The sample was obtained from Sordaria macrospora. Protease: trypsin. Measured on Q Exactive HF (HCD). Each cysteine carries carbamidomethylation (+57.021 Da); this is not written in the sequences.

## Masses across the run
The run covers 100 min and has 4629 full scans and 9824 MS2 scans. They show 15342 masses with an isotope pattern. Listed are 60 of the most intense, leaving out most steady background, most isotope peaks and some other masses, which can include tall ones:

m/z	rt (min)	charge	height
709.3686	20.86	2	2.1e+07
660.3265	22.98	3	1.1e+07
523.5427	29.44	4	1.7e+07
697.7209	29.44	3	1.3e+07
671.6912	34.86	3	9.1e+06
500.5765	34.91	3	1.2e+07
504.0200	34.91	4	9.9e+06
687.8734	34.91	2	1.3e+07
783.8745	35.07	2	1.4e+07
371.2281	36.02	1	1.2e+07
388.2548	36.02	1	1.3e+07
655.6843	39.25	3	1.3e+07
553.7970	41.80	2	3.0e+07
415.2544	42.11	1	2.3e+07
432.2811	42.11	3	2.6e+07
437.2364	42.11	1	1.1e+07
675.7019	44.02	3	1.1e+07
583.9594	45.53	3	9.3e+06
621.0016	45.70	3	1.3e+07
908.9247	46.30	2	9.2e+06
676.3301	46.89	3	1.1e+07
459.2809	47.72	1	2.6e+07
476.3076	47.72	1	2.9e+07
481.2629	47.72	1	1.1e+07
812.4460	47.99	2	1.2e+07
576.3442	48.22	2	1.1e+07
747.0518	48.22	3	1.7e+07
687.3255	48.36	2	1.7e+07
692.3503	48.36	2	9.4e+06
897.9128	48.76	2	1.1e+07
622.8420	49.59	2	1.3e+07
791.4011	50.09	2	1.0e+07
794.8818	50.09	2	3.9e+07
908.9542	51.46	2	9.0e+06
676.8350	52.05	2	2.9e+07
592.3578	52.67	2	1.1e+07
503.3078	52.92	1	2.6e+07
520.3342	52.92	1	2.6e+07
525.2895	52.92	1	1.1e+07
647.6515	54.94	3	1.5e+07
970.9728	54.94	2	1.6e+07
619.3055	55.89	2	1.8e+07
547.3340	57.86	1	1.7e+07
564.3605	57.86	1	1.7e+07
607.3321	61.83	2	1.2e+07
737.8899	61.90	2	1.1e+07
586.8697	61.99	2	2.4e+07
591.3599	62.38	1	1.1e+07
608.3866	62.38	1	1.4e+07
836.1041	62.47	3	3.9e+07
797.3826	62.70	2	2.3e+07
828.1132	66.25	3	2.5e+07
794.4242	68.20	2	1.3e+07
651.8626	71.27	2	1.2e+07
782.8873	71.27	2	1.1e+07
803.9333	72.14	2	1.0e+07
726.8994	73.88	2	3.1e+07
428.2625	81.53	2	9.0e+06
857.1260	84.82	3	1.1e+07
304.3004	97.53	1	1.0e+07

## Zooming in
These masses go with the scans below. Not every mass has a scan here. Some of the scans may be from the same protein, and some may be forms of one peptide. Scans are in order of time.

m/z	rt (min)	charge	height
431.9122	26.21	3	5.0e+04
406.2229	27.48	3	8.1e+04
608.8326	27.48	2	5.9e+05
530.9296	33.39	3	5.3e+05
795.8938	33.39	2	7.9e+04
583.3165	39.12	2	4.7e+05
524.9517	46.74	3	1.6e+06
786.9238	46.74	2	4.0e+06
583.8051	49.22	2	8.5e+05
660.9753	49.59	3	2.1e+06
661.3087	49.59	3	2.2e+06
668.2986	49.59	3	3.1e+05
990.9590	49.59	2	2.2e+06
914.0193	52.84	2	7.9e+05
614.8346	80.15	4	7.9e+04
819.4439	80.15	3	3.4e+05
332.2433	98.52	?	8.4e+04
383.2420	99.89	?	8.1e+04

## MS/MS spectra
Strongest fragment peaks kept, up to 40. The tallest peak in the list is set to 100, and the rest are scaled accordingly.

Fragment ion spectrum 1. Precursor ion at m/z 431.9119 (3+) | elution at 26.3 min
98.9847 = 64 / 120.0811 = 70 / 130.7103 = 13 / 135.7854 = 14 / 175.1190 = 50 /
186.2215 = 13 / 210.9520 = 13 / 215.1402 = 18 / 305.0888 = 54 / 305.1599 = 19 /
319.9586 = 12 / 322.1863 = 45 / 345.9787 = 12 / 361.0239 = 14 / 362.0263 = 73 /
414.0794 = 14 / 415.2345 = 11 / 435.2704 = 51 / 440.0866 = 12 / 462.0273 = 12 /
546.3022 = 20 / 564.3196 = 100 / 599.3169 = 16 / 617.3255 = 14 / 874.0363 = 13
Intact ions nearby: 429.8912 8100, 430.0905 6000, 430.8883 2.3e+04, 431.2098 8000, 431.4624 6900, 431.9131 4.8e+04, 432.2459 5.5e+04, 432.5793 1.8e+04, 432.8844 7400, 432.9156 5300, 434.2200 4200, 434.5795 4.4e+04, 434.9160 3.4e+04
Annotated peaks: 175.1190 (y1+ +R) | 322.1863 (y2+ +F) | 435.2704 (y3+ +I) | 564.3196 (y4+ +E) | 415.2345 (b4+) | 617.3255 (b6+ +TT) | 305.1599 (y2-NH3+) | 546.3022 (y4-H2O+) | 599.3169 (b6-H2O+) | 215.1402 (TL internal) | 120.0811 (Imm-F)
Best candidate: KSQATTLEIFR (99%)

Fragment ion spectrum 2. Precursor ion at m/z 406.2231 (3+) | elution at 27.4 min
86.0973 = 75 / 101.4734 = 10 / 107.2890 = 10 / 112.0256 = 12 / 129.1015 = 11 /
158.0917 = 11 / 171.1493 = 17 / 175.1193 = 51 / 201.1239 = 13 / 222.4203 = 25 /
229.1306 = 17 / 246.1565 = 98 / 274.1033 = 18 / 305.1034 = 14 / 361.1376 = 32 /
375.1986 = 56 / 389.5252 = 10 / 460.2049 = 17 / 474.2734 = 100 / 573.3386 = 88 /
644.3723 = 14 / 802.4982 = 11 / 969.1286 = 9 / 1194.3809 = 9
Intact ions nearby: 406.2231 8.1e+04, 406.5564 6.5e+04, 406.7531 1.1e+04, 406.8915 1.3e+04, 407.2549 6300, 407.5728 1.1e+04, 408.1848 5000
Annotated peaks: 175.1193 (y1+ +R) | 246.1565 (y2+ +A) | 375.1986 (y3+ +E) | 474.2734 (y4+ +V) | 573.3386 (y5+ +V) | 644.3723 (y6+ +A) | 201.1239 (b2+ +IS) | 158.0917 (y1-NH3+) | 229.1306 (y2-NH3+) | 274.1033 (SAD internal) | 361.1376 (SSAD internal) | 86.0973 (Imm-L/I)
Best candidate: ISSADVAVVEAR (99%)

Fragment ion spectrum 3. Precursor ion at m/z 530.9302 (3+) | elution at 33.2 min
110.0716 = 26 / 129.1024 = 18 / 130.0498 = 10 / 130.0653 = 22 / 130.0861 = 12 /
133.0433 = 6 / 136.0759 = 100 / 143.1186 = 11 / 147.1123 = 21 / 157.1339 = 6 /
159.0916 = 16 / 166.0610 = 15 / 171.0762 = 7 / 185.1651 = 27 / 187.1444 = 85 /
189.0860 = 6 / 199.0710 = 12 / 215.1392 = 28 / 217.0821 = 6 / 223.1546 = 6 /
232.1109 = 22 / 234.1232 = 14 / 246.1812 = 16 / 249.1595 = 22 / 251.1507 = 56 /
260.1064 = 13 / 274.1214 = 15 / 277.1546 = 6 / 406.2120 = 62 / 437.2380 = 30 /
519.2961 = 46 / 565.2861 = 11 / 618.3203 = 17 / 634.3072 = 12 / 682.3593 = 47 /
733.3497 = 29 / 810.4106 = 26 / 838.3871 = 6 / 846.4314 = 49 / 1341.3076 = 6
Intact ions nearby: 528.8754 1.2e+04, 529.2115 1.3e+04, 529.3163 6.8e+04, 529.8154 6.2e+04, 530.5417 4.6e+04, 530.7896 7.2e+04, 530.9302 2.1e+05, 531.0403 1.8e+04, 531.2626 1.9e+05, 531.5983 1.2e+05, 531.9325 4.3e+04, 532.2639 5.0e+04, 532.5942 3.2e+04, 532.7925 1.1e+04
Annotated peaks: 147.1123 (y1+ +K) | 246.1812 (y2+ +V) | 406.2120 (y3+ +C) | 519.2961 (y4+ +I) | 682.3593 (y5+ +Y) | 810.4106 (y7+ +GA) | 251.1507 (b2+ +LH) | 565.2861 (b4+ +WQ) | 838.3871 (b7+ +SEG) | 129.1024 (y1-H2O+) | 130.0861 (y1-NH3+) | 634.3072 (b5-H2O+) | 223.1546 (a2+) | 189.0860 (SE-CO internal) | 199.0710 (SE-H2O internal) | 217.0821 (SE internal) | 232.1109 (CV-CO internal) | 249.1595 (YI-CO internal) | 260.1064 (CV internal) | 274.1214 (IC internal) | 277.1546 (YI internal) | 110.0716 (Imm-H) | 133.0433 (Imm-C(cam)) | 136.0759 (Imm-Y) | 159.0916 (Imm-W)
Best candidate: LHWQSEGAYICVK (99%)

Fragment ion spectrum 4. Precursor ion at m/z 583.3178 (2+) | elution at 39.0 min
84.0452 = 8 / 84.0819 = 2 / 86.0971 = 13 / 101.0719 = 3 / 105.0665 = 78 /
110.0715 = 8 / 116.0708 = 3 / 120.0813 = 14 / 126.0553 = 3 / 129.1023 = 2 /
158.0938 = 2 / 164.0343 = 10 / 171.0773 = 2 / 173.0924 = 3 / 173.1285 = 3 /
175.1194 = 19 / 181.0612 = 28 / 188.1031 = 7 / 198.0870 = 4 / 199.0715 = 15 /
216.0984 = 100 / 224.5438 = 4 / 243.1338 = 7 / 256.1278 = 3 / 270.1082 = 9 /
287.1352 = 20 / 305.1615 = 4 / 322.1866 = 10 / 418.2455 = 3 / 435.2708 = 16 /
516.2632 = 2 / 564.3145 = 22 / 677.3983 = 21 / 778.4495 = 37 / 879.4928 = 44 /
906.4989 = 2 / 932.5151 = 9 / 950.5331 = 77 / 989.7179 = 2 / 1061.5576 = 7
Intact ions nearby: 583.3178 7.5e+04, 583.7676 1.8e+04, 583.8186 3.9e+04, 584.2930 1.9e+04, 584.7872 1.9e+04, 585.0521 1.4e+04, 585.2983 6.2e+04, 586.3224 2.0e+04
Compared with scan 1, this peptide measures about 128.09 Da lighter. Recurring here: that scan's y1+, y2+, y3+ and y4+. Shifted by that mass: that scan's b4+ to 287.1352 (b3+ here).
Annotated peaks: 175.1194 (y1+ +R) | 322.1866 (y2+ +F) | 435.2708 (y3+ +I) | 564.3145 (y4+ +E) | 677.3983 (y5+ +L) | 778.4495 (y6+ +T) | 879.4928 (y7+ +T) | 950.5331 (y8+ +A) | 216.0984 (b2+ +SQ) | 287.1352 (b3+ +A) | 158.0938 (y1-NH3+) | 305.1615 (y2-NH3+) | 418.2455 (y3-NH3+) | 932.5151 (y8-H2O+) | 1061.5576 (y9-NH3+) | 198.0870 (b2-H2O+) | 199.0715 (b2-NH3+) | 270.1082 (b3-NH3+) | 188.1031 (a2+) | 173.0924 (AT internal) | 243.1338 (LE internal) | 84.0452 (Imm-E-H2O) | 86.0971 (Imm-L/I) | 101.0719 (Imm-Q) | 120.0813 (Imm-F)
Best candidate: SQATTLEIFR (99%)

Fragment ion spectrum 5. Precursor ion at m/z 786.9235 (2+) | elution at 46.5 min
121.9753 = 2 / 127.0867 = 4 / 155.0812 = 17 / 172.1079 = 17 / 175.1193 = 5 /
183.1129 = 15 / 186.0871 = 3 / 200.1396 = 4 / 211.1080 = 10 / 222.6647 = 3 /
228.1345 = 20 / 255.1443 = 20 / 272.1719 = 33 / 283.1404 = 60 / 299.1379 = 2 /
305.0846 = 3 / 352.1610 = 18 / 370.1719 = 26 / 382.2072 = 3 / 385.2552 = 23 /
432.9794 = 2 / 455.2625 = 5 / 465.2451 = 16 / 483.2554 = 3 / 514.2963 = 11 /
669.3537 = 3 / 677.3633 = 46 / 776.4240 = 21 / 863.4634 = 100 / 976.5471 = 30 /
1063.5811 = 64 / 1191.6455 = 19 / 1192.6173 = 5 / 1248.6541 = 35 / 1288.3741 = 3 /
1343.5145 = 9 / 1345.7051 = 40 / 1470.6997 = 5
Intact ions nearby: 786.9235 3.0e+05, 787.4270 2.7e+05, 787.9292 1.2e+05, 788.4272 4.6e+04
Annotated peaks: 175.1193 (y1+ +R) | 272.1719 (y2+ +P) | 385.2552 (y3+ +L) | 514.2963 (y4+ +E) | 677.3633 (y5+ +Y) | 776.4240 (y6+ +V) | 863.4634 (y7+ +S) | 976.5471 (y8+ +I) | 1063.5811 (y9+ +S) | 1191.6455 (y10+ +Q) | 1248.6541 (y11+ +G) | 1345.7051 (y12+ +P) | 228.1345 (b2+ +LN) | 382.2072 (b4+ +PG) | 255.1443 (y2-NH3+) | 211.1080 (b2-NH3+) | 200.1396 (a2+) | 127.0867 (PG-CO internal) | 155.0812 (PG internal) | 186.0871 (GQ internal) | 283.1404 (PGQ internal) | 370.1719 (PGQS internal) | 483.2554 (PGQSI internal)
Best candidate: LNPGQSISVYELPR (99%)

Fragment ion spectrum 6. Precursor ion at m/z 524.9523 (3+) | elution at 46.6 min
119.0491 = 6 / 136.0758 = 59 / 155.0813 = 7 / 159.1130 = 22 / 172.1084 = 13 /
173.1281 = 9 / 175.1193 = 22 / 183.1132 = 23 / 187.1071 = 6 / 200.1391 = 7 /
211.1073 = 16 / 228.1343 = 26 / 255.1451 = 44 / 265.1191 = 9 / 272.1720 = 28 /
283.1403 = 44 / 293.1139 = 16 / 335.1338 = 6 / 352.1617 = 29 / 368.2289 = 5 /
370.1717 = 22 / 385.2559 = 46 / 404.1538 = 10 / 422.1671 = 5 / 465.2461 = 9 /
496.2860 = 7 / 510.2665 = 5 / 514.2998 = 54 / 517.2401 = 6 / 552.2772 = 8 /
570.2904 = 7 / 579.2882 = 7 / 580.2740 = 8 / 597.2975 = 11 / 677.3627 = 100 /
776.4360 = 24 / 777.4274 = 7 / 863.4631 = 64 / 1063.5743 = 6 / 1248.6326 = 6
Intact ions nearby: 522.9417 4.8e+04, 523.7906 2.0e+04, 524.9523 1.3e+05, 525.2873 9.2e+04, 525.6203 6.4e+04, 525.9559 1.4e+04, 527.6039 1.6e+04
Same neutral mass as scan 5, at another charge and at about the same time. Shared peaks include scan 5's y1+, y2+, y3+, y4+, y5+, y6+, y7+ and y9+.
Annotated peaks: 175.1193 (y1+ +R) | 272.1720 (y2+ +P) | 385.2559 (y3+ +L) | 514.2998 (y4+ +E) | 677.3627 (y5+ +Y) | 776.4360 (y6+ +V) | 863.4631 (y7+ +S) | 1063.5743 (y9+ +SI) | 228.1343 (b2+ +LN) | 510.2665 (b5+ +PGQ) | 597.2975 (b6+ +S) | 255.1451 (y2-NH3+) | 368.2289 (y3-NH3+) | 496.2860 (y4-H2O+) | 211.1073 (b2-NH3+) | 579.2882 (b6-H2O+) | 580.2740 (b6-NH3+) | 200.1391 (a2+) | 155.0813 (PG internal) | 159.1130 (SV-CO internal) | 187.1071 (SV internal) | 265.1191 (YE-CO internal) | 283.1403 (PGQ internal) | 293.1139 (YE internal) | 370.1717 (PGQS internal) | 570.2904 (PGQSIS internal) | 136.0758 (Imm-Y)
Best candidate: LNPGQSISVYELPR (99%)

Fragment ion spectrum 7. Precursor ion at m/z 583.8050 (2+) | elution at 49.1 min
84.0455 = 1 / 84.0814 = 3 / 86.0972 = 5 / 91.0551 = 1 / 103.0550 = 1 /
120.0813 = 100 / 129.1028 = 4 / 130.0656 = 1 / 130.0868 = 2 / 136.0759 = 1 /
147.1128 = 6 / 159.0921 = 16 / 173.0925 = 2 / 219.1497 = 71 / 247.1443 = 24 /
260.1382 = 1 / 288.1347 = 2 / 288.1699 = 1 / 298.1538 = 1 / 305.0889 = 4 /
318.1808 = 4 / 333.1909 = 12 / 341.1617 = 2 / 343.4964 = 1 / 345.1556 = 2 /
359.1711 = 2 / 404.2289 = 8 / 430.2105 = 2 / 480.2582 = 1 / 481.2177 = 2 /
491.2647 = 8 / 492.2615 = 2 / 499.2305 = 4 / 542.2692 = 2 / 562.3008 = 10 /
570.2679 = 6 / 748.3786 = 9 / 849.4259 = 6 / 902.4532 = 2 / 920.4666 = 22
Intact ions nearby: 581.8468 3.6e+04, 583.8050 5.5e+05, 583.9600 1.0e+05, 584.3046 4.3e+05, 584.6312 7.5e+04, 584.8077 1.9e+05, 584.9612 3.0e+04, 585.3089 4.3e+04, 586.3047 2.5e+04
Annotated peaks: 147.1128 (y1+ +K) | 333.1909 (y2+ +W) | 404.2289 (y3+ +A) | 491.2647 (y4+ +S) | 562.3008 (y5+ +A) | 748.3786 (y6+ +W) | 849.4259 (y7+ +T) | 920.4666 (y8+ +A) | 247.1443 (b2+ +FV) | 318.1808 (b3+ +A) | 129.1028 (y1-H2O+) | 130.0868 (y1-NH3+) | 902.4532 (y8-H2O+) | 219.1497 (a2+) | 173.0925 (AT internal) | 260.1382 (TW-CO internal) | 288.1347 (TW internal) | 341.1617 (ATW-H2O internal) | 345.1556 (WAS internal) | 359.1711 (ATW internal) | 430.2105 (ATWA internal) | 84.0814 (Imm-K-NH3) | 120.0813 (Imm-F) | 159.0921 (Imm-W)
Best candidate: FVATWASAWK (99%)

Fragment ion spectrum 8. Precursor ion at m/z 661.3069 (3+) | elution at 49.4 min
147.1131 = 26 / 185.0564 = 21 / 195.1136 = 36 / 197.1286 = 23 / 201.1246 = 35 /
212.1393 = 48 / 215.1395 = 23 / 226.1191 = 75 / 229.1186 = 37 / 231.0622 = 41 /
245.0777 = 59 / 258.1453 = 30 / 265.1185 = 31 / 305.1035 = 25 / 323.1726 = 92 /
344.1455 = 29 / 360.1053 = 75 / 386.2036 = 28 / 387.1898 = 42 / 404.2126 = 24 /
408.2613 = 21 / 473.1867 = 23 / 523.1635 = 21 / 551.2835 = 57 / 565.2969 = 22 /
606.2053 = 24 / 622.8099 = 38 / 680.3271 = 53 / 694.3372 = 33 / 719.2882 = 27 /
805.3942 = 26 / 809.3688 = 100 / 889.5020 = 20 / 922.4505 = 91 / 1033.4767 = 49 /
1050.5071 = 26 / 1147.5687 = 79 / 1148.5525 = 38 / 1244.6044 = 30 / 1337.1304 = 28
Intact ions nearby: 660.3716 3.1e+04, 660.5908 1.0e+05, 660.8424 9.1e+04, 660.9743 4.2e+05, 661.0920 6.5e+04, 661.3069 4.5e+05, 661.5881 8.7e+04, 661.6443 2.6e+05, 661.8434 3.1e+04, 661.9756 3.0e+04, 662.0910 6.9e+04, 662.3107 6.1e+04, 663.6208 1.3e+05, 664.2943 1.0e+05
Annotated peaks: 147.1131 (y1+ +K) | 404.2126 (y3+ +QE) | 551.2835 (y4+ +F) | 680.3271 (y5+ +E) | 809.3688 (y6+ +E) | 922.4505 (y7+ +I) | 1050.5071 (y8+ +Q) | 1147.5687 (y9+ +P) | 1244.6044 (y10+ +P) | 622.8099 (y10++) | 229.1186 (b2+ +ID) | 344.1455 (b3+ +D) | 473.1867 (b4+ +E) | 258.1453 (y2-H2O+) | 386.2036 (y3-H2O+) | 387.1898 (y3-NH3+) | 1033.4767 (y8-NH3+) | 719.2882 (b6-H2O+) | 201.1246 (a2+) | 195.1136 (PP internal) | 226.1191 (PQ internal) | 231.0622 (DD internal) | 245.0777 (DE internal) | 265.1185 (YT internal) | 323.1726 (PPQ internal) | 360.1053 (DDE internal) | 523.1635 (DDEY internal) | 565.2969 (PPQIE internal) | 694.3372 (PPQIEE internal)
Best candidate: IDDEYTPPQIEEFQEK picked at isotope +1 (99%)

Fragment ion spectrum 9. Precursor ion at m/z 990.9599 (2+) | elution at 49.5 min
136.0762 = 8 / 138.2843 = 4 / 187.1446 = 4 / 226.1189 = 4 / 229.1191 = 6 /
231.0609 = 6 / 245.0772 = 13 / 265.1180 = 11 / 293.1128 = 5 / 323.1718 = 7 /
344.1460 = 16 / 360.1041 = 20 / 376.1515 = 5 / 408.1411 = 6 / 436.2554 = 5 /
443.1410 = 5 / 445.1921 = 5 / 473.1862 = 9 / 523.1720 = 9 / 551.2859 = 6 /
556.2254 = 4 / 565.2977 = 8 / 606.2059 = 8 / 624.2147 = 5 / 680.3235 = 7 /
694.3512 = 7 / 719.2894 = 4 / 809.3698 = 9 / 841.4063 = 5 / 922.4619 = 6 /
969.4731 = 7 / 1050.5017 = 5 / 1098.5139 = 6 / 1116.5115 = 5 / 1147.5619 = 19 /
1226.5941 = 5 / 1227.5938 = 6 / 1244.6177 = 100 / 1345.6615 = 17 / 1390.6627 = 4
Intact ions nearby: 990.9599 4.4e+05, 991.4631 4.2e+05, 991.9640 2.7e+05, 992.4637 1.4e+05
Annotated peaks: 551.2859 (y4+) | 680.3235 (y5+ +E) | 809.3698 (y6+ +E) | 922.4619 (y7+ +I) | 1050.5017 (y8+ +Q) | 1147.5619 (y9+ +P) | 1244.6177 (y10+ +P) | 1345.6615 (y11+ +T) | 229.1191 (b2+ +ID) | 344.1460 (b3+ +D) | 473.1862 (b4+ +E) | 1226.5941 (y10-H2O+) | 1227.5938 (y10-NH3+) | 719.2894 (b6-H2O+) | 445.1921 (a4+) | 226.1189 (PQ internal) | 231.0609 (DD internal) | 245.0772 (DE internal) | 265.1180 (YT internal) | 293.1128 (EY internal) | 323.1718 (PPQ internal) | 360.1041 (DDE internal) | 408.1411 (DEY internal) | 436.2554 (PPQI internal) | 523.1720 (DDEY internal) | 565.2977 (PPQIE internal) | 136.0762 (Imm-Y)
Best candidate: IDDEYTPPQIEEFQEK (99%)

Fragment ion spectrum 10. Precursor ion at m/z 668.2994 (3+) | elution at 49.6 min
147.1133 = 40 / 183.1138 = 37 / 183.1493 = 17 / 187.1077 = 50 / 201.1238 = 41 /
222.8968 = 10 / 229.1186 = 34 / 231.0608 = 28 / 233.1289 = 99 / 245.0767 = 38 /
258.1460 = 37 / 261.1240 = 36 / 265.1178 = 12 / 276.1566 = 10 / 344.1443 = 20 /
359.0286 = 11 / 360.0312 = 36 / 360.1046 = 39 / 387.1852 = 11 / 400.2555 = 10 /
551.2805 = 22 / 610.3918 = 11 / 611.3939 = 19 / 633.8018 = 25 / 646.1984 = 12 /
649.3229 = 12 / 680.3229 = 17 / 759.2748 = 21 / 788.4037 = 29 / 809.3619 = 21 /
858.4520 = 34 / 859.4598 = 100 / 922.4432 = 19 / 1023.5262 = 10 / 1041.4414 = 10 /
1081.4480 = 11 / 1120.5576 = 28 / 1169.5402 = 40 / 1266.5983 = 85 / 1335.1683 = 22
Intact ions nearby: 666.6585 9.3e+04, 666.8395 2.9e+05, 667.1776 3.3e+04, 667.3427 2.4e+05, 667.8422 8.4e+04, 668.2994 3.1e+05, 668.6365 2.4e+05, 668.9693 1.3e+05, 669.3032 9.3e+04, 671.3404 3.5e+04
Annotated peaks: none made
Best candidate: none found

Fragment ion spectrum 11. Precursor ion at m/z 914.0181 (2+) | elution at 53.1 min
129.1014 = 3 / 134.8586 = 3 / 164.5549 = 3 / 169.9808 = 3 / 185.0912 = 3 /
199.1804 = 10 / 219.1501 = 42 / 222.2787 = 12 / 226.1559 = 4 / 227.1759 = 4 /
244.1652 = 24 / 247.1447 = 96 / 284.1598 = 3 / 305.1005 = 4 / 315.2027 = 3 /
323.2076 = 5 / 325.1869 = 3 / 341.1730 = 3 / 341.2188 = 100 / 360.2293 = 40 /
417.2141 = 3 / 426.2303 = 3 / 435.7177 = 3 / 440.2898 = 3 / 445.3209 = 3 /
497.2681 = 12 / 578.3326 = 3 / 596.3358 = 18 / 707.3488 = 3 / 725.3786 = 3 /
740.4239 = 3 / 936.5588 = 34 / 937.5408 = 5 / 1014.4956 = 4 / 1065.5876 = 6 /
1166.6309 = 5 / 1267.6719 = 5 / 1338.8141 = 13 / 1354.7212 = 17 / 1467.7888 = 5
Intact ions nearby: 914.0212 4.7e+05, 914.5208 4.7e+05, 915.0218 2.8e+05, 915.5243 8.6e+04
Annotated peaks: 244.1652 (y2+ +PK) | 341.2188 (y3+ +P) | 440.2898 (y4+ +V) | 740.4239 (y8+) | 936.5588 (y10+ +PV) | 1065.5876 (y11+ +E) | 1166.6309 (y12+ +T) | 1267.6719 (y13+ +T) | 1354.7212 (y14+ +S) | 1467.7888 (y15+ +I) | 247.1447 (b2+ +FV) | 360.2293 (b3+ +I) | 129.1014 (y1-H2O+) | 226.1559 (y2-H2O+) | 323.2076 (y3-H2O+) | 219.1501 (a2+) | 199.1804 (II-CO internal) | 227.1759 (II internal) | 325.1869 (PVGA internal) | 497.2681 (PVGATA internal)
Best candidate: FVIISTTEPVGATAVPPK (99%)

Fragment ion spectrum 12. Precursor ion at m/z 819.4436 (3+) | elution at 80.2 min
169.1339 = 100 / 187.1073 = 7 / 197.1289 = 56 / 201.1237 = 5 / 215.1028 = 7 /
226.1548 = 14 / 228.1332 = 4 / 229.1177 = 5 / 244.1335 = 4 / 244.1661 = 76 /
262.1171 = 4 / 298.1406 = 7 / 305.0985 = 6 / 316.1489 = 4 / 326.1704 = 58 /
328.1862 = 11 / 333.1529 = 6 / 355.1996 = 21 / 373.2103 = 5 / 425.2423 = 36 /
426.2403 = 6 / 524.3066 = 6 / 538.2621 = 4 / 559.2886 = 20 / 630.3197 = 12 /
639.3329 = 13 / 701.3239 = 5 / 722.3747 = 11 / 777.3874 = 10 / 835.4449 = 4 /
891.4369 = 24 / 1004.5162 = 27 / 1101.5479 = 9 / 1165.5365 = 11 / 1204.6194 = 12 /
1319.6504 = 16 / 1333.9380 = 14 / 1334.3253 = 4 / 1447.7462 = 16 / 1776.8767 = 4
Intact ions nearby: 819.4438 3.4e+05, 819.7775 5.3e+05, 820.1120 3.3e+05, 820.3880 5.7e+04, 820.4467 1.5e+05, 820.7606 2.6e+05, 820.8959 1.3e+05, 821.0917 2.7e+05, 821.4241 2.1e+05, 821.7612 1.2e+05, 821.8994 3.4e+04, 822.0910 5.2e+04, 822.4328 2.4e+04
Annotated peaks: 244.1661 (y2+ +PK) | 373.2103 (y3+ +E) | 187.1073 (y3++) | 559.2886 (y4+ +W) | 630.3197 (y5+ +A) | 777.3874 (y6+ +F) | 891.4369 (y7+ +N) | 1004.5162 (y8+ +I) | 1204.6194 (y10+ +TV) | 1319.6504 (y11+ +D) | 1447.7462 (y12+ +K) | 355.1996 (y3-H2O+) | 226.1548 (a3+) | 298.1406 (VDT-H2O internal) | 316.1489 (VDT internal) | 326.1704 (PVE internal) | 328.1862 (VEV internal) | 333.1529 (NFA internal) | 524.3066 (PVEVV internal) | 639.3329 (PVEVVD internal)
Best candidate: GVPVEVVDTIKDTVINFAWEPK (90%)

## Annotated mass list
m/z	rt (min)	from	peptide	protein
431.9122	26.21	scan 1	KSQATTLEIFR	PRT1
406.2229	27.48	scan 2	ISSADVAVVEAR	PRT1
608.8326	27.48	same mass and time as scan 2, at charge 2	ISSADVAVVEAR	PRT1
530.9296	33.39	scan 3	LHWQSEGAYICVK	PRT1
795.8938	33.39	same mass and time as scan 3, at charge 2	LHWQSEGAYICVK	PRT1
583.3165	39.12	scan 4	SQATTLEIFR	PRT1
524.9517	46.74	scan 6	LNPGQSISVYELPR	PRT1
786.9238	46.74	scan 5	LNPGQSISVYELPR	PRT1
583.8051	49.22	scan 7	FVATWASAWK	PRT1
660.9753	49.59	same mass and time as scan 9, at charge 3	IDDEYTPPQIEEFQEK	PRT1
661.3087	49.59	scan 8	IDDEYTPPQIEEFQEK picked at isotope +1	PRT1
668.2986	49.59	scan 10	no label	-
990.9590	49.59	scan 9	IDDEYTPPQIEEFQEK	PRT1
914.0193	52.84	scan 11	FVIISTTEPVGATAVPPK	PRT1
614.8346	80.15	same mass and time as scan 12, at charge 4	GVPVEVVDTIKDTVINFAWEPK	PRT1
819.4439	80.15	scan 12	GVPVEVVDTIKDTVINFAWEPK	PRT1
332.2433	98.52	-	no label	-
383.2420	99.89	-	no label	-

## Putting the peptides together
- Scans 1, 2, 3, 4, 5, 6, 7, 8, 9, 11 and 12: 9 peptides of Eukaryotic translation initiation factor 3 subunit B (PRT1, A0A8S9A3D2). These scans cover residues 138-153, 308-321, 395-407, 416-426, 431-452, 456-473, 572-581 and 646-657 of its 725 residues.